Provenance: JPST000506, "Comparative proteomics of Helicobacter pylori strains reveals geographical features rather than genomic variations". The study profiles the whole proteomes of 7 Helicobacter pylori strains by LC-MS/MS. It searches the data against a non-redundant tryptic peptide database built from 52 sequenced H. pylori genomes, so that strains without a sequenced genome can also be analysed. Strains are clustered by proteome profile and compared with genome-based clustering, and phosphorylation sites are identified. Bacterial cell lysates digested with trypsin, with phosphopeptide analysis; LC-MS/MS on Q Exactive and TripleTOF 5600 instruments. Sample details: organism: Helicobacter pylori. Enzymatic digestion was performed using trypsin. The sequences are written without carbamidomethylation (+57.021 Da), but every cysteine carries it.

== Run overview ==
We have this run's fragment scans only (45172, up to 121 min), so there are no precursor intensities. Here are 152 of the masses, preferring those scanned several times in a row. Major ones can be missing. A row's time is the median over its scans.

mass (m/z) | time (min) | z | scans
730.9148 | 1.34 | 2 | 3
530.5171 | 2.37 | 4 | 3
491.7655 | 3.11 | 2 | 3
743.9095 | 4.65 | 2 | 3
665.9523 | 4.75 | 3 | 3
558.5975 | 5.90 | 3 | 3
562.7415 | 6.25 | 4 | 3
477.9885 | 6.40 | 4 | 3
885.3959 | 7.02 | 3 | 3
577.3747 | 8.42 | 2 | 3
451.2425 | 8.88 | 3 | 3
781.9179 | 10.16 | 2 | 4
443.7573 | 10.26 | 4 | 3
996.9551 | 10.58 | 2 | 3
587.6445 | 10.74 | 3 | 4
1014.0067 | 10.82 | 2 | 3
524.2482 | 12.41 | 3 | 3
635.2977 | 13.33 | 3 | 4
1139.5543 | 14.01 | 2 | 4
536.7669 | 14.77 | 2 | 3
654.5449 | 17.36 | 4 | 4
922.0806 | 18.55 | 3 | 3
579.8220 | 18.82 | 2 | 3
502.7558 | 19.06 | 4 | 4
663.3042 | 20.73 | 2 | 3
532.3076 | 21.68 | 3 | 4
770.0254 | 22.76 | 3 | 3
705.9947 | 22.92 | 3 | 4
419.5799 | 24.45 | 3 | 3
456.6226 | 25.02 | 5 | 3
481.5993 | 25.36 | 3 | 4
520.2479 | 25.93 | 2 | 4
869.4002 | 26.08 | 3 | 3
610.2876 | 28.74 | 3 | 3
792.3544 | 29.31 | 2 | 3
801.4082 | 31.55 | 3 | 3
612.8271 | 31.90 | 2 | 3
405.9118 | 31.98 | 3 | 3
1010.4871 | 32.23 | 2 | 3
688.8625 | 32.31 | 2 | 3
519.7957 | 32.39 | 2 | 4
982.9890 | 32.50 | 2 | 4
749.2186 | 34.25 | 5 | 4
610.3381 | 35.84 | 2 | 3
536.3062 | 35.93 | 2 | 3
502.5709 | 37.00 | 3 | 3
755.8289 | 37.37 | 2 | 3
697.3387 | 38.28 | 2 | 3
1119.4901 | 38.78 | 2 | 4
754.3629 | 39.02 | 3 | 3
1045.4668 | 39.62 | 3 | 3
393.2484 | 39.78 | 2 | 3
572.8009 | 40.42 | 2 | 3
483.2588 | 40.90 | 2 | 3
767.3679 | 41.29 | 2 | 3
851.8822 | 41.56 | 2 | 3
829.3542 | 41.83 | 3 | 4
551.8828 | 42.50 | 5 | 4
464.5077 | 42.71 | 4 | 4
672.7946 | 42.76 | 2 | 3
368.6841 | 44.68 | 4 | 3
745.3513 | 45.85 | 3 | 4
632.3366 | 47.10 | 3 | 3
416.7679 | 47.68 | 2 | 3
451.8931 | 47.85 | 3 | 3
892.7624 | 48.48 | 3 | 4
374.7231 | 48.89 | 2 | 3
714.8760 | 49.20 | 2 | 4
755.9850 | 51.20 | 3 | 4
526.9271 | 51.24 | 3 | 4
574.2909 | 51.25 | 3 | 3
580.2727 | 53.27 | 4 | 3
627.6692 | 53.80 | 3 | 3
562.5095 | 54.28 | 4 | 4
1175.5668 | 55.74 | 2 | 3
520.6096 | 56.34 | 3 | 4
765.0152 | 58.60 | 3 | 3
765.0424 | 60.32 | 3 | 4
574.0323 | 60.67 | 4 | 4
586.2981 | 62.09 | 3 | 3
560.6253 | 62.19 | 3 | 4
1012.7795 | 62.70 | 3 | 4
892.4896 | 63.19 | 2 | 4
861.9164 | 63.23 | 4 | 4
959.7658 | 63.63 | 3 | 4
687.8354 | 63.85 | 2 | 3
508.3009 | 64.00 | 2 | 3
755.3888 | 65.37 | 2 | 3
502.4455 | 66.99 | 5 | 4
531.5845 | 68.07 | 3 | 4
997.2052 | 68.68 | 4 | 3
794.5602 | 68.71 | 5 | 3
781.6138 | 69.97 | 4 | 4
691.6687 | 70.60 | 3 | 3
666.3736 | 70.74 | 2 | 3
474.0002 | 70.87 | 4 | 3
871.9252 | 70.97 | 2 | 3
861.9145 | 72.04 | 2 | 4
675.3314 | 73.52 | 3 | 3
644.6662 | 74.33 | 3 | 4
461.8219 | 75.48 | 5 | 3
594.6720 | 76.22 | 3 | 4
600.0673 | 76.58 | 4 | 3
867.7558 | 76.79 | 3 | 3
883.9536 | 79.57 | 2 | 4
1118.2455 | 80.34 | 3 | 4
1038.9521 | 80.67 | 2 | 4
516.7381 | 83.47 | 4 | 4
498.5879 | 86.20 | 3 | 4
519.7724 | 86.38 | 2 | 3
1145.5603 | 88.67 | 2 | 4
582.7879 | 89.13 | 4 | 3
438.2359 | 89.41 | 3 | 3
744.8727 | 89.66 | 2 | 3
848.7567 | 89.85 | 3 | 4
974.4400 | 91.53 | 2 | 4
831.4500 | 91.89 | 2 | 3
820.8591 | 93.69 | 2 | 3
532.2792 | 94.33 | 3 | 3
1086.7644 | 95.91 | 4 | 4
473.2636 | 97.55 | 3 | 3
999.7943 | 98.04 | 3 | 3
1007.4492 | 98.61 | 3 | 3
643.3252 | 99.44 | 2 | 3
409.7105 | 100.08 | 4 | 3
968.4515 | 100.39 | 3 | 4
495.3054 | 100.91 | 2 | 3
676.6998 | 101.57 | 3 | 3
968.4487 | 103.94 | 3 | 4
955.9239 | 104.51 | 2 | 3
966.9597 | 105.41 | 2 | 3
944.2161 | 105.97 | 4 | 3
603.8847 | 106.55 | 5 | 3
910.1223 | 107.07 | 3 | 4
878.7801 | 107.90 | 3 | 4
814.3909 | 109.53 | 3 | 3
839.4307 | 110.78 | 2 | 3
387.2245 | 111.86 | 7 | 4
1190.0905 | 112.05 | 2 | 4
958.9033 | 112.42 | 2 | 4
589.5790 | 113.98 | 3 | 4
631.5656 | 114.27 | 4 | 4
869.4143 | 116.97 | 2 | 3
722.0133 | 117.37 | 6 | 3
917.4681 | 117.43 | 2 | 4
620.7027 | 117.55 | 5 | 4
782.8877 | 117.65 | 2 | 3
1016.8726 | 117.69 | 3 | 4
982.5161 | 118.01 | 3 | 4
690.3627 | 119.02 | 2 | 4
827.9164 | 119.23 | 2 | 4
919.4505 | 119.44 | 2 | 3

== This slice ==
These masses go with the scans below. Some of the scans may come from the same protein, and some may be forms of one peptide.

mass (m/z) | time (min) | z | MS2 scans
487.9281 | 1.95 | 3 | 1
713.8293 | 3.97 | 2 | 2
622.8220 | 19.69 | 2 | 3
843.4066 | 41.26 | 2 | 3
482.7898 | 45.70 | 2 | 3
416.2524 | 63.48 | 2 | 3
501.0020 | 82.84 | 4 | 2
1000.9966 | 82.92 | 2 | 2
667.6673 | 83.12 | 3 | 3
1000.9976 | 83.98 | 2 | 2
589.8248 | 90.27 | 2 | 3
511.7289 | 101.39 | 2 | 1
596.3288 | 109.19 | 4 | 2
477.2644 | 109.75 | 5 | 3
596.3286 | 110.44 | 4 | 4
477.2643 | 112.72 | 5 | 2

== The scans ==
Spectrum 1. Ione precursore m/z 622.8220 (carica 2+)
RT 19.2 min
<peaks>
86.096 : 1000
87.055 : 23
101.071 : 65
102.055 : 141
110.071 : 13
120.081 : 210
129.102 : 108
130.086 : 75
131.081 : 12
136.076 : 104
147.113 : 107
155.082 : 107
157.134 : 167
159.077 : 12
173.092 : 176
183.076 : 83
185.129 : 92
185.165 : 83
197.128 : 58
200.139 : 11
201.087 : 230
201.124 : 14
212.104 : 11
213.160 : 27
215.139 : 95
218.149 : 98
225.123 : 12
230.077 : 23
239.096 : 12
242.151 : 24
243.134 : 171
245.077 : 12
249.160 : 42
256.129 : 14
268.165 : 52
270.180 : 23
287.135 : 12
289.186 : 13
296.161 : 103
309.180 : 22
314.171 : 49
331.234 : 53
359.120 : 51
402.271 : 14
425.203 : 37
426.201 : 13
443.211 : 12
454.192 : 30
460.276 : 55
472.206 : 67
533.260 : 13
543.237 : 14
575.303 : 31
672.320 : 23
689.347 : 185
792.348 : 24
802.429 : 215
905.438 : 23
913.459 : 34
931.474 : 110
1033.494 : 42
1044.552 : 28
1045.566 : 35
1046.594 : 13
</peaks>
Rank 1: EALEINDELAK (confidence 99%)
Fragment annotation:
* 147.113 = y1+
* 218.149 = y2+
* 331.234 = y3+
* 460.276 = y4+
* 575.303 = y5+
* 689.347 = y6+
* 802.429 = y7+
* 931.474 = y8+
* 1044.552 = y9+
* 201.087 = b2+
* 314.171 = b3+
* 443.211 = b4+
* 129.102 = y1-H2O+
* 130.086 = y1-NH3+
* 200.139 = y2-H2O+
* 201.124 = y2-NH3+
* 672.320 = y6-NH3+
* 913.459 = y8-H2O+
* 183.076 = b2-H2O+
* 296.161 = b3-H2O+
* 425.203 = b4-H2O+
* 102.055 = a1+
* 173.092 = a2+
* 157.134 = internal-AL-CO
* 185.129 = internal-AL
* 215.139 = internal-LE-CO
* 225.123 = internal-LE-H2O
* 230.077 = internal-ND
* 243.134 = internal-LE
* 245.077 = internal-DE
* 359.120 = internal-NDE
* 472.206 = internal-EIND
* 86.096 = immonium L/I
* 87.055 = immonium N
Probably co-isolated: VLGAICVGDDVK [z=2] - b2+ 213.160, b3+ 270.180, y5+ 533.260, y8+ 905.438, y10+ 1033.494

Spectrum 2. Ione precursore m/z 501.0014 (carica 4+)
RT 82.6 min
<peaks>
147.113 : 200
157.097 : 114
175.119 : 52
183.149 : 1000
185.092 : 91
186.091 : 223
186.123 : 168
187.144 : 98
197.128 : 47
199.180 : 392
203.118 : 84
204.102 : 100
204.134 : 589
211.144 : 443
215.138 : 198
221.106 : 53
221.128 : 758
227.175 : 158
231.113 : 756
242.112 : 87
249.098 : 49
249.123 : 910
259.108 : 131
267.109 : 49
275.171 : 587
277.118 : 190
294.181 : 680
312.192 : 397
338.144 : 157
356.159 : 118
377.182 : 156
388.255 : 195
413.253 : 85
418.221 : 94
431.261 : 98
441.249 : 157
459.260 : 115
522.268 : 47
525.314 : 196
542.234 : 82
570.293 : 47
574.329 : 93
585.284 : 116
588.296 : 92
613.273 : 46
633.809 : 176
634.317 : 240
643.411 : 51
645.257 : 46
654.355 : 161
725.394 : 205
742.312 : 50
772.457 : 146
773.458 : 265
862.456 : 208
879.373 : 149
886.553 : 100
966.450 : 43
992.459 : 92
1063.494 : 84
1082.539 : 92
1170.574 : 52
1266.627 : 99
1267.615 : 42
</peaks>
Rank 1: EFPLTFPSGYHAEHLAGK (confidence 99%)
Fragment annotation:
* 147.113 = y1+
* 204.134 = y2+
* 275.171 = y3+
* 388.255 = y4+
* 525.314 = y5+
* 654.355 = y6+
* 725.394 = y7+
* 862.456 = y8+
* 1082.539 = y10+
* 585.284 = y11++
* 1266.627 = y12+
* 633.809 = y12++
* 277.118 = b2+
* 588.296 = b5+
* 186.123 = y2-H2O+
* 259.108 = b2-H2O+
* 356.159 = b3-H2O+
* 570.293 = b5-H2O+
* 249.123 = a2+
* 242.112 = internal-PSG
* 294.181 = internal-PLT-H2O
* 312.192 = internal-PLT
* 338.144 = internal-HAE
* 459.260 = internal-FPLT
* 542.234 = internal-PSGYH
* 613.273 = internal-PSGYHA

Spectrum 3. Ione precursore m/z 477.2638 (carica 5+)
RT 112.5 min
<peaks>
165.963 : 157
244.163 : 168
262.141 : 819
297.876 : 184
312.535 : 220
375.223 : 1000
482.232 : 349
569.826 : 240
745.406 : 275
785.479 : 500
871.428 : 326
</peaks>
Rank 1: KDTHFEIEADIGLKPTIVLDK (confidence 90%)
Fragment annotation:
* 262.141 = y2+
* 375.223 = y3+
* 785.479 = y7+
* 482.232 = b4+
* 871.428 = b7+

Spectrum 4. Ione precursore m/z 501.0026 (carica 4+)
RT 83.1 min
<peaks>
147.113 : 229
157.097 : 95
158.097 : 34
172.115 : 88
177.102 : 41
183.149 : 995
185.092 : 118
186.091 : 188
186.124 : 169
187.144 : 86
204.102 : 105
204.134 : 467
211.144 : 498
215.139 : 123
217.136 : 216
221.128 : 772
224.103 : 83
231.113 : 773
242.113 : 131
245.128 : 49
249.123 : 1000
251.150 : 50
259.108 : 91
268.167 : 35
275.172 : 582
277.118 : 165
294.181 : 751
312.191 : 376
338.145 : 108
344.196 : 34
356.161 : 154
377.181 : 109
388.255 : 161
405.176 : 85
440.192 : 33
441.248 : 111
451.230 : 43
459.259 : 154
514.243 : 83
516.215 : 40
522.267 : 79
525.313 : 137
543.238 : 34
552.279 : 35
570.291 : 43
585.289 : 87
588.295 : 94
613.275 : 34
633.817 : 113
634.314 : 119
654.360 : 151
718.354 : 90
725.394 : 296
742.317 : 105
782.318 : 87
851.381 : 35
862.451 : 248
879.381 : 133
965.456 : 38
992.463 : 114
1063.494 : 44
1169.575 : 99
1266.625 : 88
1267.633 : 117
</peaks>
Same precursor as scan 2. The peaks in common include that scan's y4+, y5+, y6+, y7+, y8+, y11++, y12+ and y12++.
Rank 1: EFPLTFPSGYHAEHLAGK (confidence 99%)
Fragment annotation:
* 147.113 = y1+
* 204.134 = y2+
* 275.172 = y3+
* 388.255 = y4+
* 525.313 = y5+
* 654.360 = y6+
* 725.394 = y7+
* 862.451 = y8+
* 1169.575 = y11+
* 585.289 = y11++
* 1266.625 = y12+
* 633.817 = y12++
* 277.118 = b2+
* 186.124 = y2-H2O+
* 259.108 = b2-H2O+
* 356.161 = b3-H2O+
* 570.291 = b5-H2O+
* 249.123 = a2+
* 224.103 = internal-PSG-H2O
* 242.113 = internal-PSG
* 294.181 = internal-PLT-H2O
* 312.191 = internal-PLT
* 338.145 = internal-HAE
* 405.176 = internal-PSGY
* 451.230 = internal-AEHL
* 459.259 = internal-FPLT
* 613.275 = internal-PSGYHA
* 634.314 = y12++ 13C
* 1267.633 = y12+ 13C

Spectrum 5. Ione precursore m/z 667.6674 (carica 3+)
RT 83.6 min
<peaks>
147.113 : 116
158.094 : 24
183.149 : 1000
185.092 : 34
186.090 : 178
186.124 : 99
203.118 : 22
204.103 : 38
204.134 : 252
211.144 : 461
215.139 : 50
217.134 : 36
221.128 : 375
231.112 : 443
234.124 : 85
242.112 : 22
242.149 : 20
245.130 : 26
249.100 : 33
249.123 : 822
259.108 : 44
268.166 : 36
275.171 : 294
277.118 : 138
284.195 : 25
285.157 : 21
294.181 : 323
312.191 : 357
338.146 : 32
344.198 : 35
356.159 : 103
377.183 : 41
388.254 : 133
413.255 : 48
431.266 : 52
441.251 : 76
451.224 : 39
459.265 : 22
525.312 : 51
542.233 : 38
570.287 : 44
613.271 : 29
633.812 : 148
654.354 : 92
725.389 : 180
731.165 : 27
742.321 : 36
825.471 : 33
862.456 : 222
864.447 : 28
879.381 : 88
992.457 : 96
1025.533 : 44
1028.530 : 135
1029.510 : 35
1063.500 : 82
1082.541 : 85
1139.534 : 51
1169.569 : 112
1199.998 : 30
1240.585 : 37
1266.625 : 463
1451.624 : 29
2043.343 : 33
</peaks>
Same neutral mass as scan 4, in a different charge state. Shared peaks include that scan's y4+, y5+, y6+, y7+, y8+, y11+, y12+ and y12++.
Rank 1: EFPLTFPSGYHAEHLAGK (confidence 99%)
Fragment annotation:
* 147.113 = y1+
* 204.134 = y2+
* 275.171 = y3+
* 388.254 = y4+
* 525.312 = y5+
* 654.354 = y6+
* 725.389 = y7+
* 862.456 = y8+
* 1025.533 = y9+
* 1082.541 = y10+
* 1169.569 = y11+
* 1266.625 = y12+
* 633.812 = y12++
* 277.118 = b2+
* 1139.534 = b10+
* 186.124 = y2-H2O+
* 259.108 = b2-H2O+
* 356.159 = b3-H2O+
* 570.287 = b5-H2O+
* 249.123 = a2+
* 183.149 = internal-PL-CO
* 185.092 = internal-PS
* 211.144 = internal-PL
* 215.139 = internal-LT
* 217.134 = internal-FP-CO
* 242.112 = internal-PSG
* 242.149 = internal-LAG
* 245.130 = internal-FP
* 294.181 = internal-PLT-H2O
* 312.191 = internal-PLT
* 338.146 = internal-HAE
* 542.233 = internal-PSGYH
* 613.271 = internal-PSGYHA

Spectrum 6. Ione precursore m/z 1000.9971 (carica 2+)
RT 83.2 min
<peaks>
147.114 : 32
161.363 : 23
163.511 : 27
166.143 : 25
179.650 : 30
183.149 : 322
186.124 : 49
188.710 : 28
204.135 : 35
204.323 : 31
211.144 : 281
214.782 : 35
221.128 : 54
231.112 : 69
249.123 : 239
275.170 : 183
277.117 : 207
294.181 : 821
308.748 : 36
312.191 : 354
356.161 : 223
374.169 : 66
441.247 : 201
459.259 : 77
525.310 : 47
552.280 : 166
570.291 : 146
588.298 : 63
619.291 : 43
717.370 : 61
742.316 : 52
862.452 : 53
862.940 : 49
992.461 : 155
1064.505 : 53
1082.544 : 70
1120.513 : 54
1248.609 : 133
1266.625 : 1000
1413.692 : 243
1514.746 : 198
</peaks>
Same neutral mass as scan 5, in a different charge state and at about the same time. The peaks in common include scan 5's b2+, y1+, y2+, y3+, y5+, y8+, y10+ and y12+.
Rank 1: EFPLTFPSGYHAEHLAGK (confidence 99%)
Fragment annotation:
* 147.114 = y1+
* 204.135 = y2+
* 275.170 = y3+
* 525.310 = y5+
* 862.452 = y8+
* 1082.544 = y10+
* 1266.625 = y12+
* 1413.692 = y13+
* 1514.746 = y14+
* 862.940 = y16++
* 277.117 = b2+
* 374.169 = b3+
* 588.298 = b5+
* 186.124 = y2-H2O+
* 1248.609 = y12-H2O+
* 356.161 = b3-H2O+
* 570.291 = b5-H2O+
* 717.370 = b6-H2O+
* 249.123 = a2+
* 183.149 = internal-PL-CO
* 211.144 = internal-PL
* 294.181 = internal-PLT-H2O
* 312.191 = internal-PLT
* 459.259 = internal-FPLT

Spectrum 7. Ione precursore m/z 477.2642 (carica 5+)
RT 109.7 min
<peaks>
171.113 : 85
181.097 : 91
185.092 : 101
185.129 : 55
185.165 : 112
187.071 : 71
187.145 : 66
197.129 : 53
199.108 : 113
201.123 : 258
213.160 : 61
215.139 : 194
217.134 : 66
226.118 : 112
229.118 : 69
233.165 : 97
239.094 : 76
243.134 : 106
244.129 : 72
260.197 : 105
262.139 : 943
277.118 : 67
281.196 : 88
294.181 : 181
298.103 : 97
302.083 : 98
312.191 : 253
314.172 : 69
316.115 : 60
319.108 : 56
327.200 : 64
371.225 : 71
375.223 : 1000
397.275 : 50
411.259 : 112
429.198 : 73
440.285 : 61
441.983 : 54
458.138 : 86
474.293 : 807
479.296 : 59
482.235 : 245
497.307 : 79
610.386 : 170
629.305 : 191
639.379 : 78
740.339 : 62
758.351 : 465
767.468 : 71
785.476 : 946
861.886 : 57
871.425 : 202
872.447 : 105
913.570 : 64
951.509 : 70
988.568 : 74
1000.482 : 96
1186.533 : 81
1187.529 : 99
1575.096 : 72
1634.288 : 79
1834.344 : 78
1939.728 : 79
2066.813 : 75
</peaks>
The same precursor as scan 3, but 3 min earlier. Recurring here: scan 3's b4+, b7+, y2+, y3+ and y7+.
Rank 1: KDTHFEIEADIGLKPTIVLDK (confidence 99%)
Fragment annotation:
* 262.139 = y2+
* 375.223 = y3+
* 474.293 = y4+
* 785.476 = y7+
* 913.570 = y8+
* 244.129 = b2+
* 482.235 = b4+
* 629.305 = b5+
* 758.351 = b6+
* 871.425 = b7+
* 1000.482 = b8+
* 1186.533 = b10+
* 767.468 = y7-H2O+
* 226.118 = b2-H2O+
* 740.339 = b6-H2O+
* 171.113 = internal-IG
* 181.097 = internal-PT-H2O
* 185.165 = internal-IV-CO
* 187.071 = internal-AD
* 187.145 = internal-TI-CO
* 197.129 = internal-TI-H2O
* 199.108 = internal-PT
* 201.123 = internal-DI-CO
* 213.160 = internal-IV
* 215.139 = internal-TI
* 229.118 = internal-DI
* 243.134 = internal-EI
* 277.118 = internal-FE
* 294.181 = internal-PTI-H2O
* 298.103 = internal-EAD-H2O
* 312.191 = internal-PTI
* 314.172 = internal-IEA
* 316.115 = internal-EAD
* 327.200 = internal-KPT
* 411.259 = internal-PTIV
* 429.198 = internal-IEAD
* 440.285 = internal-LKPT
* 1187.529 = b10+ 13C

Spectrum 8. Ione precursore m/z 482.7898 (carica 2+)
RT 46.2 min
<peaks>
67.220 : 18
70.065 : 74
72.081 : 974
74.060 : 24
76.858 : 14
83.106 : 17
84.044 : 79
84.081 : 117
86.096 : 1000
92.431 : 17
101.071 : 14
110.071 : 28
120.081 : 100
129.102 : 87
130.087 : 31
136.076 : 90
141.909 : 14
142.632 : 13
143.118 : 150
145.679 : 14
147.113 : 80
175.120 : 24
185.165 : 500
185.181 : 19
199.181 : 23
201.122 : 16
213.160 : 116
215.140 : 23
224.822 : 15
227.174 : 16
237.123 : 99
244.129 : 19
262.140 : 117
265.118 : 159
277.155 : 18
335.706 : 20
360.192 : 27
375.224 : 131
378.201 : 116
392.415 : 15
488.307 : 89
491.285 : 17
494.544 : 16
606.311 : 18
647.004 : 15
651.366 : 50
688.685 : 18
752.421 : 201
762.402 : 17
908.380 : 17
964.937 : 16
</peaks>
Rank 1: VLTYLLDK (confidence 99%)
Fragment annotation:
* 147.113 = y1+
* 262.140 = y2+
* 375.224 = y3+
* 488.307 = y4+
* 651.366 = y5+
* 752.421 = y6+
* 213.160 = b2+
* 129.102 = y1-H2O+
* 130.087 = y1-NH3+
* 244.129 = y2-H2O+
* 185.165 = a2+
* 199.181 = internal-LL-CO
* 215.140 = internal-LT
* 227.174 = internal-LL
* 237.123 = internal-TY-CO
* 265.118 = internal-TY
* 277.155 = internal-YL
* 360.192 = internal-LTY-H2O
* 378.201 = internal-LTY
* 491.285 = internal-LTYL
* 72.081 = immonium V
* 74.060 = immonium T
* 84.081 = immonium K-NH3
* 86.096 = immonium L/I
* 136.076 = immonium Y

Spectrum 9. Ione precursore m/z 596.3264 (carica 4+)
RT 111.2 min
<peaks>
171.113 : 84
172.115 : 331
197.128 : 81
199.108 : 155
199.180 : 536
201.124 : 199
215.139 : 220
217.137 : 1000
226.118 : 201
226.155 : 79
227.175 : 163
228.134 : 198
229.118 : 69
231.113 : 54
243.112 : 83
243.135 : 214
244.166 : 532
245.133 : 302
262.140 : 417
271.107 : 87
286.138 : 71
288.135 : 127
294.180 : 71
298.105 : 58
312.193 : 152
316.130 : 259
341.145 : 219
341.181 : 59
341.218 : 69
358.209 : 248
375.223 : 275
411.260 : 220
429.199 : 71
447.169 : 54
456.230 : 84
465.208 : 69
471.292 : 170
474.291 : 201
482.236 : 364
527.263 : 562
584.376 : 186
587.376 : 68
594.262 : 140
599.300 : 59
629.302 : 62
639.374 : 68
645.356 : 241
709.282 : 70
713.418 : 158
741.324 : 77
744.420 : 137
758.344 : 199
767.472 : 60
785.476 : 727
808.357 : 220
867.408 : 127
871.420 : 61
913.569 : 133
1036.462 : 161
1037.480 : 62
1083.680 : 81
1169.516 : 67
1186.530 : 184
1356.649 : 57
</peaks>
The same neutral mass as scan 3, in a different charge state. Shared peaks include that scan's b4+, b7+, y2+, y3+ and y7+.
Rank 1: KDTHFEIEADIGLKPTIVLDK (confidence 99%)
Fragment annotation:
* 262.140 = y2+
* 375.223 = y3+
* 474.291 = y4+
* 587.376 = y5+
* 785.476 = y7+
* 913.569 = y8+
* 1083.680 = y10+
* 482.236 = b4+
* 629.302 = b5+
* 758.344 = b6+
* 871.420 = b7+
* 1186.530 = b10+
* 1356.649 = b12+
* 767.472 = y7-H2O+
* 226.118 = b2-H2O+
* 465.208 = b4-NH3+
* 741.324 = b6-NH3+
* 1169.516 = b10-NH3+
* 286.138 = internal-DIG
* 294.180 = internal-PTI-H2O
* 312.193 = internal-PTI
* 411.260 = internal-PTIV
* 429.199 = internal-IEAD
* 527.263 = internal-HFEI
* 639.374 = internal-PTIVLD

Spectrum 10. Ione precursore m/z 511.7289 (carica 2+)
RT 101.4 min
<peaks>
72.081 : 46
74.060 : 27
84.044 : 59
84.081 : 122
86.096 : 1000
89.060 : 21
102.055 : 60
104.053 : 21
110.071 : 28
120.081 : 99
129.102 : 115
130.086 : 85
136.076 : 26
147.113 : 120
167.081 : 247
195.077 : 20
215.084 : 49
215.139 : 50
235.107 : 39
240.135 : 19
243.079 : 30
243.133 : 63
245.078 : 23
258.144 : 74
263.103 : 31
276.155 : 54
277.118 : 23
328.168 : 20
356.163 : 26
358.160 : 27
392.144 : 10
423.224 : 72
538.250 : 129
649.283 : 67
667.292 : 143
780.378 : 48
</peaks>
Rank 1: (pyro)-QMLEDFEK (confidence 99%)
Fragment annotation:
* 147.113 = y1+
* 276.155 = y2+
* 423.224 = y3+
* 538.250 = y4+
* 667.292 = y5+
* 780.378 = y6+
* 243.079 = b2+
* 356.163 = b3+
* 129.102 = y1-H2O+
* 130.086 = y1-NH3+
* 258.144 = y2-H2O+
* 649.283 = y5-H2O+
* 84.044 = a1+
* 215.084 = a2+
* 328.168 = a3+
* 215.139 = internal-LE-CO
* 235.107 = internal-DF-CO
* 243.133 = internal-LE
* 245.078 = internal-ED
* 263.103 = internal-DF
* 277.118 = internal-FE
* 358.160 = internal-LED
* 392.144 = internal-EDF
* 84.081 = immonium K-NH3
* 86.096 = immonium L/I
* 102.055 = immonium E
* 104.053 = immonium M
* 120.081 = immonium F

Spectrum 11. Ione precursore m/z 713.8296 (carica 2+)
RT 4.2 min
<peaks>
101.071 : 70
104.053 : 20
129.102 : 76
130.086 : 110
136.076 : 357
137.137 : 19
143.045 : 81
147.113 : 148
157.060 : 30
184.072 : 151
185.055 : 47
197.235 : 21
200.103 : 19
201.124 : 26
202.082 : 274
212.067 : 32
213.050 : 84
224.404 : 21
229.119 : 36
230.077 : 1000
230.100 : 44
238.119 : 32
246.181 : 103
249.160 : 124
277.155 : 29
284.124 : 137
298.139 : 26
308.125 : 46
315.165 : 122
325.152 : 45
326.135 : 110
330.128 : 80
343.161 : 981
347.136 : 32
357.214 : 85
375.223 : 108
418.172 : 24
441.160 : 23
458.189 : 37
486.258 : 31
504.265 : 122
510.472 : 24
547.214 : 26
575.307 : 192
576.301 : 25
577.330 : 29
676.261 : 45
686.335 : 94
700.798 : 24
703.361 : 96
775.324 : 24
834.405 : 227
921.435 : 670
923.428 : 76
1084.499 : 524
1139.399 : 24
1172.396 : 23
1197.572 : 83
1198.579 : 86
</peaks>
Rank 1: NDLYSMQAEEVK (confidence 99%)
Fragment annotation:
* 147.113 = y1+
* 246.181 = y2+
* 375.223 = y3+
* 504.265 = y4+
* 575.307 = y5+
* 703.361 = y6+
* 834.405 = y7+
* 921.435 = y8+
* 1084.499 = y9+
* 1197.572 = y10+
* 230.077 = b2+
* 343.161 = b3+
* 129.102 = y1-H2O+
* 130.086 = y1-NH3+
* 357.214 = y3-H2O+
* 486.258 = y4-H2O+
* 686.335 = y6-NH3+
* 212.067 = b2-H2O+
* 213.050 = b2-NH3+
* 325.152 = b3-H2O+
* 326.135 = b3-NH3+
* 202.082 = a2+
* 315.165 = a3+
* 200.103 = internal-QA
* 201.124 = internal-DL-CO
* 229.119 = internal-DL
* 249.160 = internal-LY-CO
* 277.155 = internal-LY
* 330.128 = internal-AEE
* 347.136 = internal-SMQ
* 418.172 = internal-SMQA
* 458.189 = internal-QAEE
* 101.071 = immonium Q
* 104.053 = immonium M
* 136.076 = immonium Y
* 1198.579 = y10+ 13C

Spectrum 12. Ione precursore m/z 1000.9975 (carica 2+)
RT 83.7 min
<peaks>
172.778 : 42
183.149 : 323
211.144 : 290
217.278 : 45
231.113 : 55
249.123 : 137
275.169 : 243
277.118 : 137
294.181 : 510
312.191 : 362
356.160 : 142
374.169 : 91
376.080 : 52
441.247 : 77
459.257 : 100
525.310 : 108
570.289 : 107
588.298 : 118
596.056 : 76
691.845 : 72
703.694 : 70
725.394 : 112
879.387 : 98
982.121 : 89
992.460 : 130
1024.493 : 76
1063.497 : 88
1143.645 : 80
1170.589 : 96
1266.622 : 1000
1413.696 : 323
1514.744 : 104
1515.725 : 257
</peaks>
The same neutral mass as scan 5, at another charge and at about the same time. Recurring here: scan 5's b2+, y3+, y5+, y7+ and y12+.
Rank 1: EFPLTFPSGYHAEHLAGK (confidence 90%)
Fragment annotation:
* 275.169 = y3+
* 525.310 = y5+
* 725.394 = y7+
* 1266.622 = y12+
* 1413.696 = y13+
* 1514.744 = y14+
* 277.118 = b2+
* 374.169 = b3+
* 588.298 = b5+
* 356.160 = b3-H2O+
* 570.289 = b5-H2O+
* 249.123 = a2+
* 183.149 = internal-PL-CO
* 211.144 = internal-PL
* 294.181 = internal-PLT-H2O
* 312.191 = internal-PLT
* 459.257 = internal-FPLT

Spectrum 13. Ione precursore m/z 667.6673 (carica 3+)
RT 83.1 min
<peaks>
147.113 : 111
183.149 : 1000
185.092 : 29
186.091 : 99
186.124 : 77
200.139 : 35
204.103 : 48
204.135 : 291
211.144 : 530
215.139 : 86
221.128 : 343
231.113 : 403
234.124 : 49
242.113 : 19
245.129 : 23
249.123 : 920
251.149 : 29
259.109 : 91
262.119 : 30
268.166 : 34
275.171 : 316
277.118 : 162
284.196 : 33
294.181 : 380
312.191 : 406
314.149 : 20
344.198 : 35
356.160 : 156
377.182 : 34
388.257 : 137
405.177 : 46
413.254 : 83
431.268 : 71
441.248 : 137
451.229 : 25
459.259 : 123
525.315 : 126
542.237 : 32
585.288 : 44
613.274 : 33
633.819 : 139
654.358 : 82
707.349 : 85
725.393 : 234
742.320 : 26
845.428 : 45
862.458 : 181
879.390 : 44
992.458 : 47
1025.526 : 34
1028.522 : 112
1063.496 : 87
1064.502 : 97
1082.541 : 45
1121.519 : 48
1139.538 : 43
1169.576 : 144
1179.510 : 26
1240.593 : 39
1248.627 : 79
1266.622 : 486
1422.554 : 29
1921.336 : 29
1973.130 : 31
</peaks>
The same precursor as scan 5. Recurring here: that scan's y6+, y7+, y8+, y9+, y10+, y11+, y12+ and y12++.
Rank 1: EFPLTFPSGYHAEHLAGK (confidence 99%)
Fragment annotation:
* 147.113 = y1+
* 204.135 = y2+
* 275.171 = y3+
* 388.257 = y4+
* 525.315 = y5+
* 654.358 = y6+
* 725.393 = y7+
* 862.458 = y8+
* 1025.526 = y9+
* 1082.541 = y10+
* 1169.576 = y11+
* 585.288 = y11++
* 1266.622 = y12+
* 633.819 = y12++
* 707.349 = y13++
* 277.118 = b2+
* 1139.538 = b10+
* 186.124 = y2-H2O+
* 845.428 = y8-NH3+
* 1248.627 = y12-H2O+
* 259.109 = b2-H2O+
* 356.160 = b3-H2O+
* 1121.519 = b10-H2O+
* 249.123 = a2+
* 183.149 = internal-PL-CO
* 185.092 = internal-PS
* 211.144 = internal-PL
* 215.139 = internal-LT
* 242.113 = internal-PSG
* 245.129 = internal-FP
* 251.149 = internal-HL
* 294.181 = internal-PLT-H2O
* 312.191 = internal-PLT
* 405.177 = internal-PSGY
* 451.229 = internal-AEHL
* 459.259 = internal-FPLT
* 542.237 = internal-PSGYH
* 613.274 = internal-PSGYHA

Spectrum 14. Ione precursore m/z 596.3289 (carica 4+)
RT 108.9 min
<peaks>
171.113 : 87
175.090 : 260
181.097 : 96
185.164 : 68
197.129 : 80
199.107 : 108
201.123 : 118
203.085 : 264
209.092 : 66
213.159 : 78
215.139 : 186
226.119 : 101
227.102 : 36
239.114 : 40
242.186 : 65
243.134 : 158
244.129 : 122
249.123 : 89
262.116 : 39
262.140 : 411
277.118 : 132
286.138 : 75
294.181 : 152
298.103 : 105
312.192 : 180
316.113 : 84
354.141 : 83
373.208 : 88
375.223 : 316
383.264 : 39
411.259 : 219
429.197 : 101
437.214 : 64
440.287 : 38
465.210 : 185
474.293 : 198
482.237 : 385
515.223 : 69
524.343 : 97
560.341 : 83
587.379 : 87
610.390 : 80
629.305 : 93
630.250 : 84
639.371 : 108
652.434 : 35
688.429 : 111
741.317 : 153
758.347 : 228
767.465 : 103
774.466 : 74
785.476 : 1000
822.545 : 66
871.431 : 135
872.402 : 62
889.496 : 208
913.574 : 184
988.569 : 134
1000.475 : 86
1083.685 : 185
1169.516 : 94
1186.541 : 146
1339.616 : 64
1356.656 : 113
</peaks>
The same neutral mass as scan 7, at another charge. Shared peaks include that scan's b7+, b8+, b10+, y2+, y3+, y4+, y7+ and y8+.
Rank 1: KDTHFEIEADIGLKPTIVLDK (confidence 99%)
Fragment annotation:
* 262.140 = y2+
* 375.223 = y3+
* 474.293 = y4+
* 587.379 = y5+
* 688.429 = y6+
* 785.476 = y7+
* 913.574 = y8+
* 1083.685 = y10+
* 244.129 = b2+
* 482.237 = b4+
* 629.305 = b5+
* 758.347 = b6+
* 871.431 = b7+
* 1000.475 = b8+
* 1186.541 = b10+
* 1356.656 = b12+
* 767.465 = y7-H2O+
* 226.119 = b2-H2O+
* 227.102 = b2-NH3+
* 465.210 = b4-NH3+
* 741.317 = b6-NH3+
* 1169.516 = b10-NH3+
* 1339.616 = b12-NH3+
* 171.113 = internal-IG
* 181.097 = internal-PT-H2O
* 185.164 = internal-IV-CO
* 197.129 = internal-TI-H2O
* 199.107 = internal-PT
* 213.159 = internal-IV
* 215.139 = internal-TI
* 239.114 = internal-TH
* 242.186 = internal-LK
* 243.134 = internal-EI
* 249.123 = internal-FE-CO
* 277.118 = internal-FE
* 286.138 = internal-DIG
* 294.181 = internal-PTI-H2O
* 298.103 = internal-EAD-H2O
* 312.192 = internal-PTI
* 316.113 = internal-EAD
* 354.141 = internal-DTH
* 411.259 = internal-PTIV
* 429.197 = internal-IEAD
* 440.287 = internal-LKPT
* 515.223 = internal-THFE
* 524.343 = internal-PTIVL
* 639.371 = internal-PTIVLD

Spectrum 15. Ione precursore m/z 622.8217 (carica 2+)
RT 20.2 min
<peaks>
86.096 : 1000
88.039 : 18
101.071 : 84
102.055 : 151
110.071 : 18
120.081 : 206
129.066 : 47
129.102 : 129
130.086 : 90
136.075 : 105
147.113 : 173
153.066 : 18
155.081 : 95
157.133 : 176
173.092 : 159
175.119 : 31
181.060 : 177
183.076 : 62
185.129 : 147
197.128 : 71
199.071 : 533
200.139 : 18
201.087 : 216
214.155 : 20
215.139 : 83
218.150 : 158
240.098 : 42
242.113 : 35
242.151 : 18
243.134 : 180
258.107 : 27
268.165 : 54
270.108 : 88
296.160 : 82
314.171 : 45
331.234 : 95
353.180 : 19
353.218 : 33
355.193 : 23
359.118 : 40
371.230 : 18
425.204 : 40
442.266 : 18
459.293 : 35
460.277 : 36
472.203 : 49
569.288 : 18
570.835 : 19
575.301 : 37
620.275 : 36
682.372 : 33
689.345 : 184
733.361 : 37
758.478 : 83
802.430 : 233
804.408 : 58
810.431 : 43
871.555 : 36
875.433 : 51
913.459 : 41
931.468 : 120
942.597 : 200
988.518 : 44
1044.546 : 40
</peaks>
The same precursor as scan 1. Shared peaks include scan 1's y1+, y2+, y3+, y4+, y5+, y6+, y7+ and y8+.
Rank 1: EALEINDELAK (confidence 99%)
Fragment annotation:
* 147.113 = y1+
* 218.150 = y2+
* 331.234 = y3+
* 460.277 = y4+
* 575.301 = y5+
* 689.345 = y6+
* 802.430 = y7+
* 931.468 = y8+
* 201.087 = b2+
* 314.171 = b3+
* 129.102 = y1-H2O+
* 130.086 = y1-NH3+
* 200.139 = y2-H2O+
* 442.266 = y4-H2O+
* 913.459 = y8-H2O+
* 183.076 = b2-H2O+
* 296.160 = b3-H2O+
* 425.204 = b4-H2O+
* 102.055 = a1+
* 173.092 = a2+
* 157.133 = internal-AL-CO
* 185.129 = internal-AL
* 215.139 = internal-LE-CO
* 243.134 = internal-LE
* 359.118 = internal-NDE
* 472.203 = internal-EIND
* 86.096 = immonium L/I
* 88.039 = immonium D

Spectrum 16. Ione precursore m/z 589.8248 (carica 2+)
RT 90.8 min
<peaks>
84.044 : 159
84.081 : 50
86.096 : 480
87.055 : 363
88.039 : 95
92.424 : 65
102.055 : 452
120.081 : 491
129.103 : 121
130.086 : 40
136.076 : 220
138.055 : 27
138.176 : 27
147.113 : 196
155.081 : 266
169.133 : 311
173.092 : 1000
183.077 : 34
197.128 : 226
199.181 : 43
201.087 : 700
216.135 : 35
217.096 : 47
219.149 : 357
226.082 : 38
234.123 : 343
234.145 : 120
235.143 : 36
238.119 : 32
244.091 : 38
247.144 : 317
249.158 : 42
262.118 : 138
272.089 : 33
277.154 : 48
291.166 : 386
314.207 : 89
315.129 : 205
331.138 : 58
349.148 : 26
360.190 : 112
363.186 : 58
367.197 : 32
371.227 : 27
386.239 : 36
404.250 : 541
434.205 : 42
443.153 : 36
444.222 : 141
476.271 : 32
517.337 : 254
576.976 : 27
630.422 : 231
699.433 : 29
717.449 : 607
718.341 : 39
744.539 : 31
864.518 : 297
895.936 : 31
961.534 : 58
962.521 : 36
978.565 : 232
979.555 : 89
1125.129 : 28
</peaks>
Rank 1: AENFSLILGSK (confidence 99%)
Fragment annotation:
* 147.113 = y1+
* 234.145 = y2+
* 291.166 = y3+
* 404.250 = y4+
* 517.337 = y5+
* 630.422 = y6+
* 717.449 = y7+
* 864.518 = y8+
* 978.565 = y9+
* 201.087 = b2+
* 315.129 = b3+
* 129.103 = y1-H2O+
* 130.086 = y1-NH3+
* 216.135 = y2-H2O+
* 386.239 = y4-H2O+
* 699.433 = y7-H2O+
* 961.534 = y9-NH3+
* 183.077 = b2-H2O+
* 173.092 = a2+
* 226.082 = internal-EN-H2O
* 234.123 = internal-NF-CO
* 244.091 = internal-EN
* 262.118 = internal-NF
* 314.207 = internal-SLI
* 331.138 = internal-NFS-H2O
* 349.148 = internal-NFS
* 371.227 = internal-ILGS
* 84.044 = immonium E-H2O
* 84.081 = immonium K-NH3
* 86.096 = immonium L/I
* 87.055 = immonium N
* 102.055 = immonium E
* 120.081 = immonium F

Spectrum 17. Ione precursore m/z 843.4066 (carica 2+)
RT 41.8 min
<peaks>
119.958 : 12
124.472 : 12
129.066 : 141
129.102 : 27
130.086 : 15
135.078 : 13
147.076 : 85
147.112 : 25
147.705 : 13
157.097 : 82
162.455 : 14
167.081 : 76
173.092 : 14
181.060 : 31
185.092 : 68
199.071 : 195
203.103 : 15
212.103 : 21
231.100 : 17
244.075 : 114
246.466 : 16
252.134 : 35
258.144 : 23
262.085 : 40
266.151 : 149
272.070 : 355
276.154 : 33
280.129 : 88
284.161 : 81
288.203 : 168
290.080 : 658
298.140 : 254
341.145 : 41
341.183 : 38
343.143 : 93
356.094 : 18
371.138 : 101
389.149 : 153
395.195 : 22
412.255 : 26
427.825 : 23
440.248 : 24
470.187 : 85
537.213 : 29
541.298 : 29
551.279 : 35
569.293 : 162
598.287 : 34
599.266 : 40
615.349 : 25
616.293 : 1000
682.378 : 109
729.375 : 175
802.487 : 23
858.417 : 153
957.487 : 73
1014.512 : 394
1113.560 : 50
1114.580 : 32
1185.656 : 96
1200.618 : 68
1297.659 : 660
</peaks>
Rank 1: ECVPSVGVEIPNEEK (confidence 99%)
Fragment annotation:
* 147.112 = y1+
* 276.154 = y2+
* 616.293 = y5+
* 729.375 = y6+
* 858.417 = y7+
* 957.487 = y8+
* 1014.512 = y9+
* 1200.618 = y11+
* 1297.659 = y12+
* 290.080 = b2+
* 389.149 = b3+
* 129.102 = y1-H2O+
* 130.086 = y1-NH3+
* 258.144 = y2-H2O+
* 598.287 = y5-H2O+
* 599.266 = y5-NH3+
* 272.070 = b2-H2O+
* 371.138 = b3-H2O+
* 262.085 = a2+
* 157.097 = internal-VG
* 167.081 = internal-PS-H2O
* 185.092 = internal-PS
* 212.103 = internal-PN
* 266.151 = internal-VPS-H2O
* 284.161 = internal-VPS
* 341.145 = internal-PNE
* 341.183 = internal-PSVG
* 440.248 = internal-PSVGV
* 470.187 = internal-PNEE
* 569.293 = internal-PSVGVE

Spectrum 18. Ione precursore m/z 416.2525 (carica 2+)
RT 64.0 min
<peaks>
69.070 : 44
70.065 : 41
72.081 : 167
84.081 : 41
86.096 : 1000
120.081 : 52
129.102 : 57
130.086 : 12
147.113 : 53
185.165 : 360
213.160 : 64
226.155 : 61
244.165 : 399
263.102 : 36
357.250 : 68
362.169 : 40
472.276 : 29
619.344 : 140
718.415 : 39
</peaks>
Rank 1: IVFDLPK (confidence 99%)
Fragment annotation:
* 147.113 = y1+
* 244.165 = y2+
* 357.250 = y3+
* 472.276 = y4+
* 619.344 = y5+
* 718.415 = y6+
* 213.160 = b2+
* 129.102 = y1-H2O+
* 130.086 = y1-NH3+
* 226.155 = y2-H2O+
* 185.165 = a2+
* 263.102 = internal-FD
* 362.169 = internal-VFD
* 70.065 = immonium P
* 72.081 = immonium V
* 84.081 = immonium K-NH3
* 86.096 = immonium L/I
* 120.081 = immonium F

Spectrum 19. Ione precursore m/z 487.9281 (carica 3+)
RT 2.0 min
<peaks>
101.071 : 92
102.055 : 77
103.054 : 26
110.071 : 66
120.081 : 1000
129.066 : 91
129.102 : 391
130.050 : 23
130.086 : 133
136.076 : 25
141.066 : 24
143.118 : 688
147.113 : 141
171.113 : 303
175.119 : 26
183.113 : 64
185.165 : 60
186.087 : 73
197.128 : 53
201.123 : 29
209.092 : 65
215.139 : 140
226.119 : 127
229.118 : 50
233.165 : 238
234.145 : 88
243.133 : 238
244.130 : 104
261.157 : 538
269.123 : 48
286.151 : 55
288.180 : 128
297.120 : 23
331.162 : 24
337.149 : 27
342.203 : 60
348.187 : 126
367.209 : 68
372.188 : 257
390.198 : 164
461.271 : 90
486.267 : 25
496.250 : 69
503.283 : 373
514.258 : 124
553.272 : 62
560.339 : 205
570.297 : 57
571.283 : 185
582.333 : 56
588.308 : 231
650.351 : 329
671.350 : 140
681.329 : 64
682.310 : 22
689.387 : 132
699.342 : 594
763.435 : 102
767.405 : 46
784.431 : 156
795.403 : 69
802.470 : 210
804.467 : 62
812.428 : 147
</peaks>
Rank 1: ERVEGQLFLENK (confidence 99%)
Fragment annotation:
* 147.113 = y1+
* 261.157 = y2+
* 390.198 = y3+
* 503.283 = y4+
* 650.351 = y5+
* 763.435 = y6+
* 286.151 = b2+
* 514.258 = b4+
* 571.283 = b5+
* 699.342 = b6+
* 812.428 = b7+
* 129.102 = y1-H2O+
* 130.086 = y1-NH3+
* 244.130 = y2-NH3+
* 372.188 = y3-H2O+
* 269.123 = b2-NH3+
* 367.209 = b3-H2O+
* 496.250 = b4-H2O+
* 553.272 = b5-H2O+
* 681.329 = b6-H2O+
* 682.310 = b6-NH3+
* 795.403 = b7-NH3+
* 102.055 = a1+
* 486.267 = a4+
* 671.350 = a6+
* 784.431 = a7+
* 186.087 = internal-GQ
* 201.123 = internal-VE-CO
* 215.139 = internal-LE-CO
* 229.118 = internal-VE
* 243.133 = internal-LE
* 101.071 = immonium Q
* 120.081 = immonium F

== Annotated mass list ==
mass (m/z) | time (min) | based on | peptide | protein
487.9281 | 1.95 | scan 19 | ERVEGQLFLENK | tig
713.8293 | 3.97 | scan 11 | NDLYSMQAEEVK | a variant or close relative of tig
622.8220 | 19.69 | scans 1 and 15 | EALEINDELAK | a variant or close relative of tig
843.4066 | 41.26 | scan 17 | ECVPSVGVEIPNEEK | a variant or close relative of tig
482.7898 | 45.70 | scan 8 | VLTYLLDK | a variant or close relative of tig
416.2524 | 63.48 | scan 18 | IVFDLPK | tig
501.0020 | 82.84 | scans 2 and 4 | EFPLTFPSGYHAEHLAGK | a variant or close relative of tig
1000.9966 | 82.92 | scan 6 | EFPLTFPSGYHAEHLAGK | a variant or close relative of tig
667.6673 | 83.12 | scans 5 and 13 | EFPLTFPSGYHAEHLAGK | a variant or close relative of tig
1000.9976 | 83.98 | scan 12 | EFPLTFPSGYHAEHLAGK | a variant or close relative of tig
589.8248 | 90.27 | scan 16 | AENFSLILGSK | a variant or close relative of tig
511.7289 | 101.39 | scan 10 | (pyro)-QMLEDFEK | tig
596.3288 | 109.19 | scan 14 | KDTHFEIEADIGLKPTIVLDK | tig
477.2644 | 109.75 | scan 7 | KDTHFEIEADIGLKPTIVLDK | tig
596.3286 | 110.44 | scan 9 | KDTHFEIEADIGLKPTIVLDK | tig
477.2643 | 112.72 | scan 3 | KDTHFEIEADIGLKPTIVLDK | tig

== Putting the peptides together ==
- Scans 1, 2, 3, 4, 5, 6, 7, 8, 9, 10, 11, 12, 13, 14, 15, 16, 17, 18 and 19: 10 peptides of Trigger factor (tig, P56420) or of its close relatives.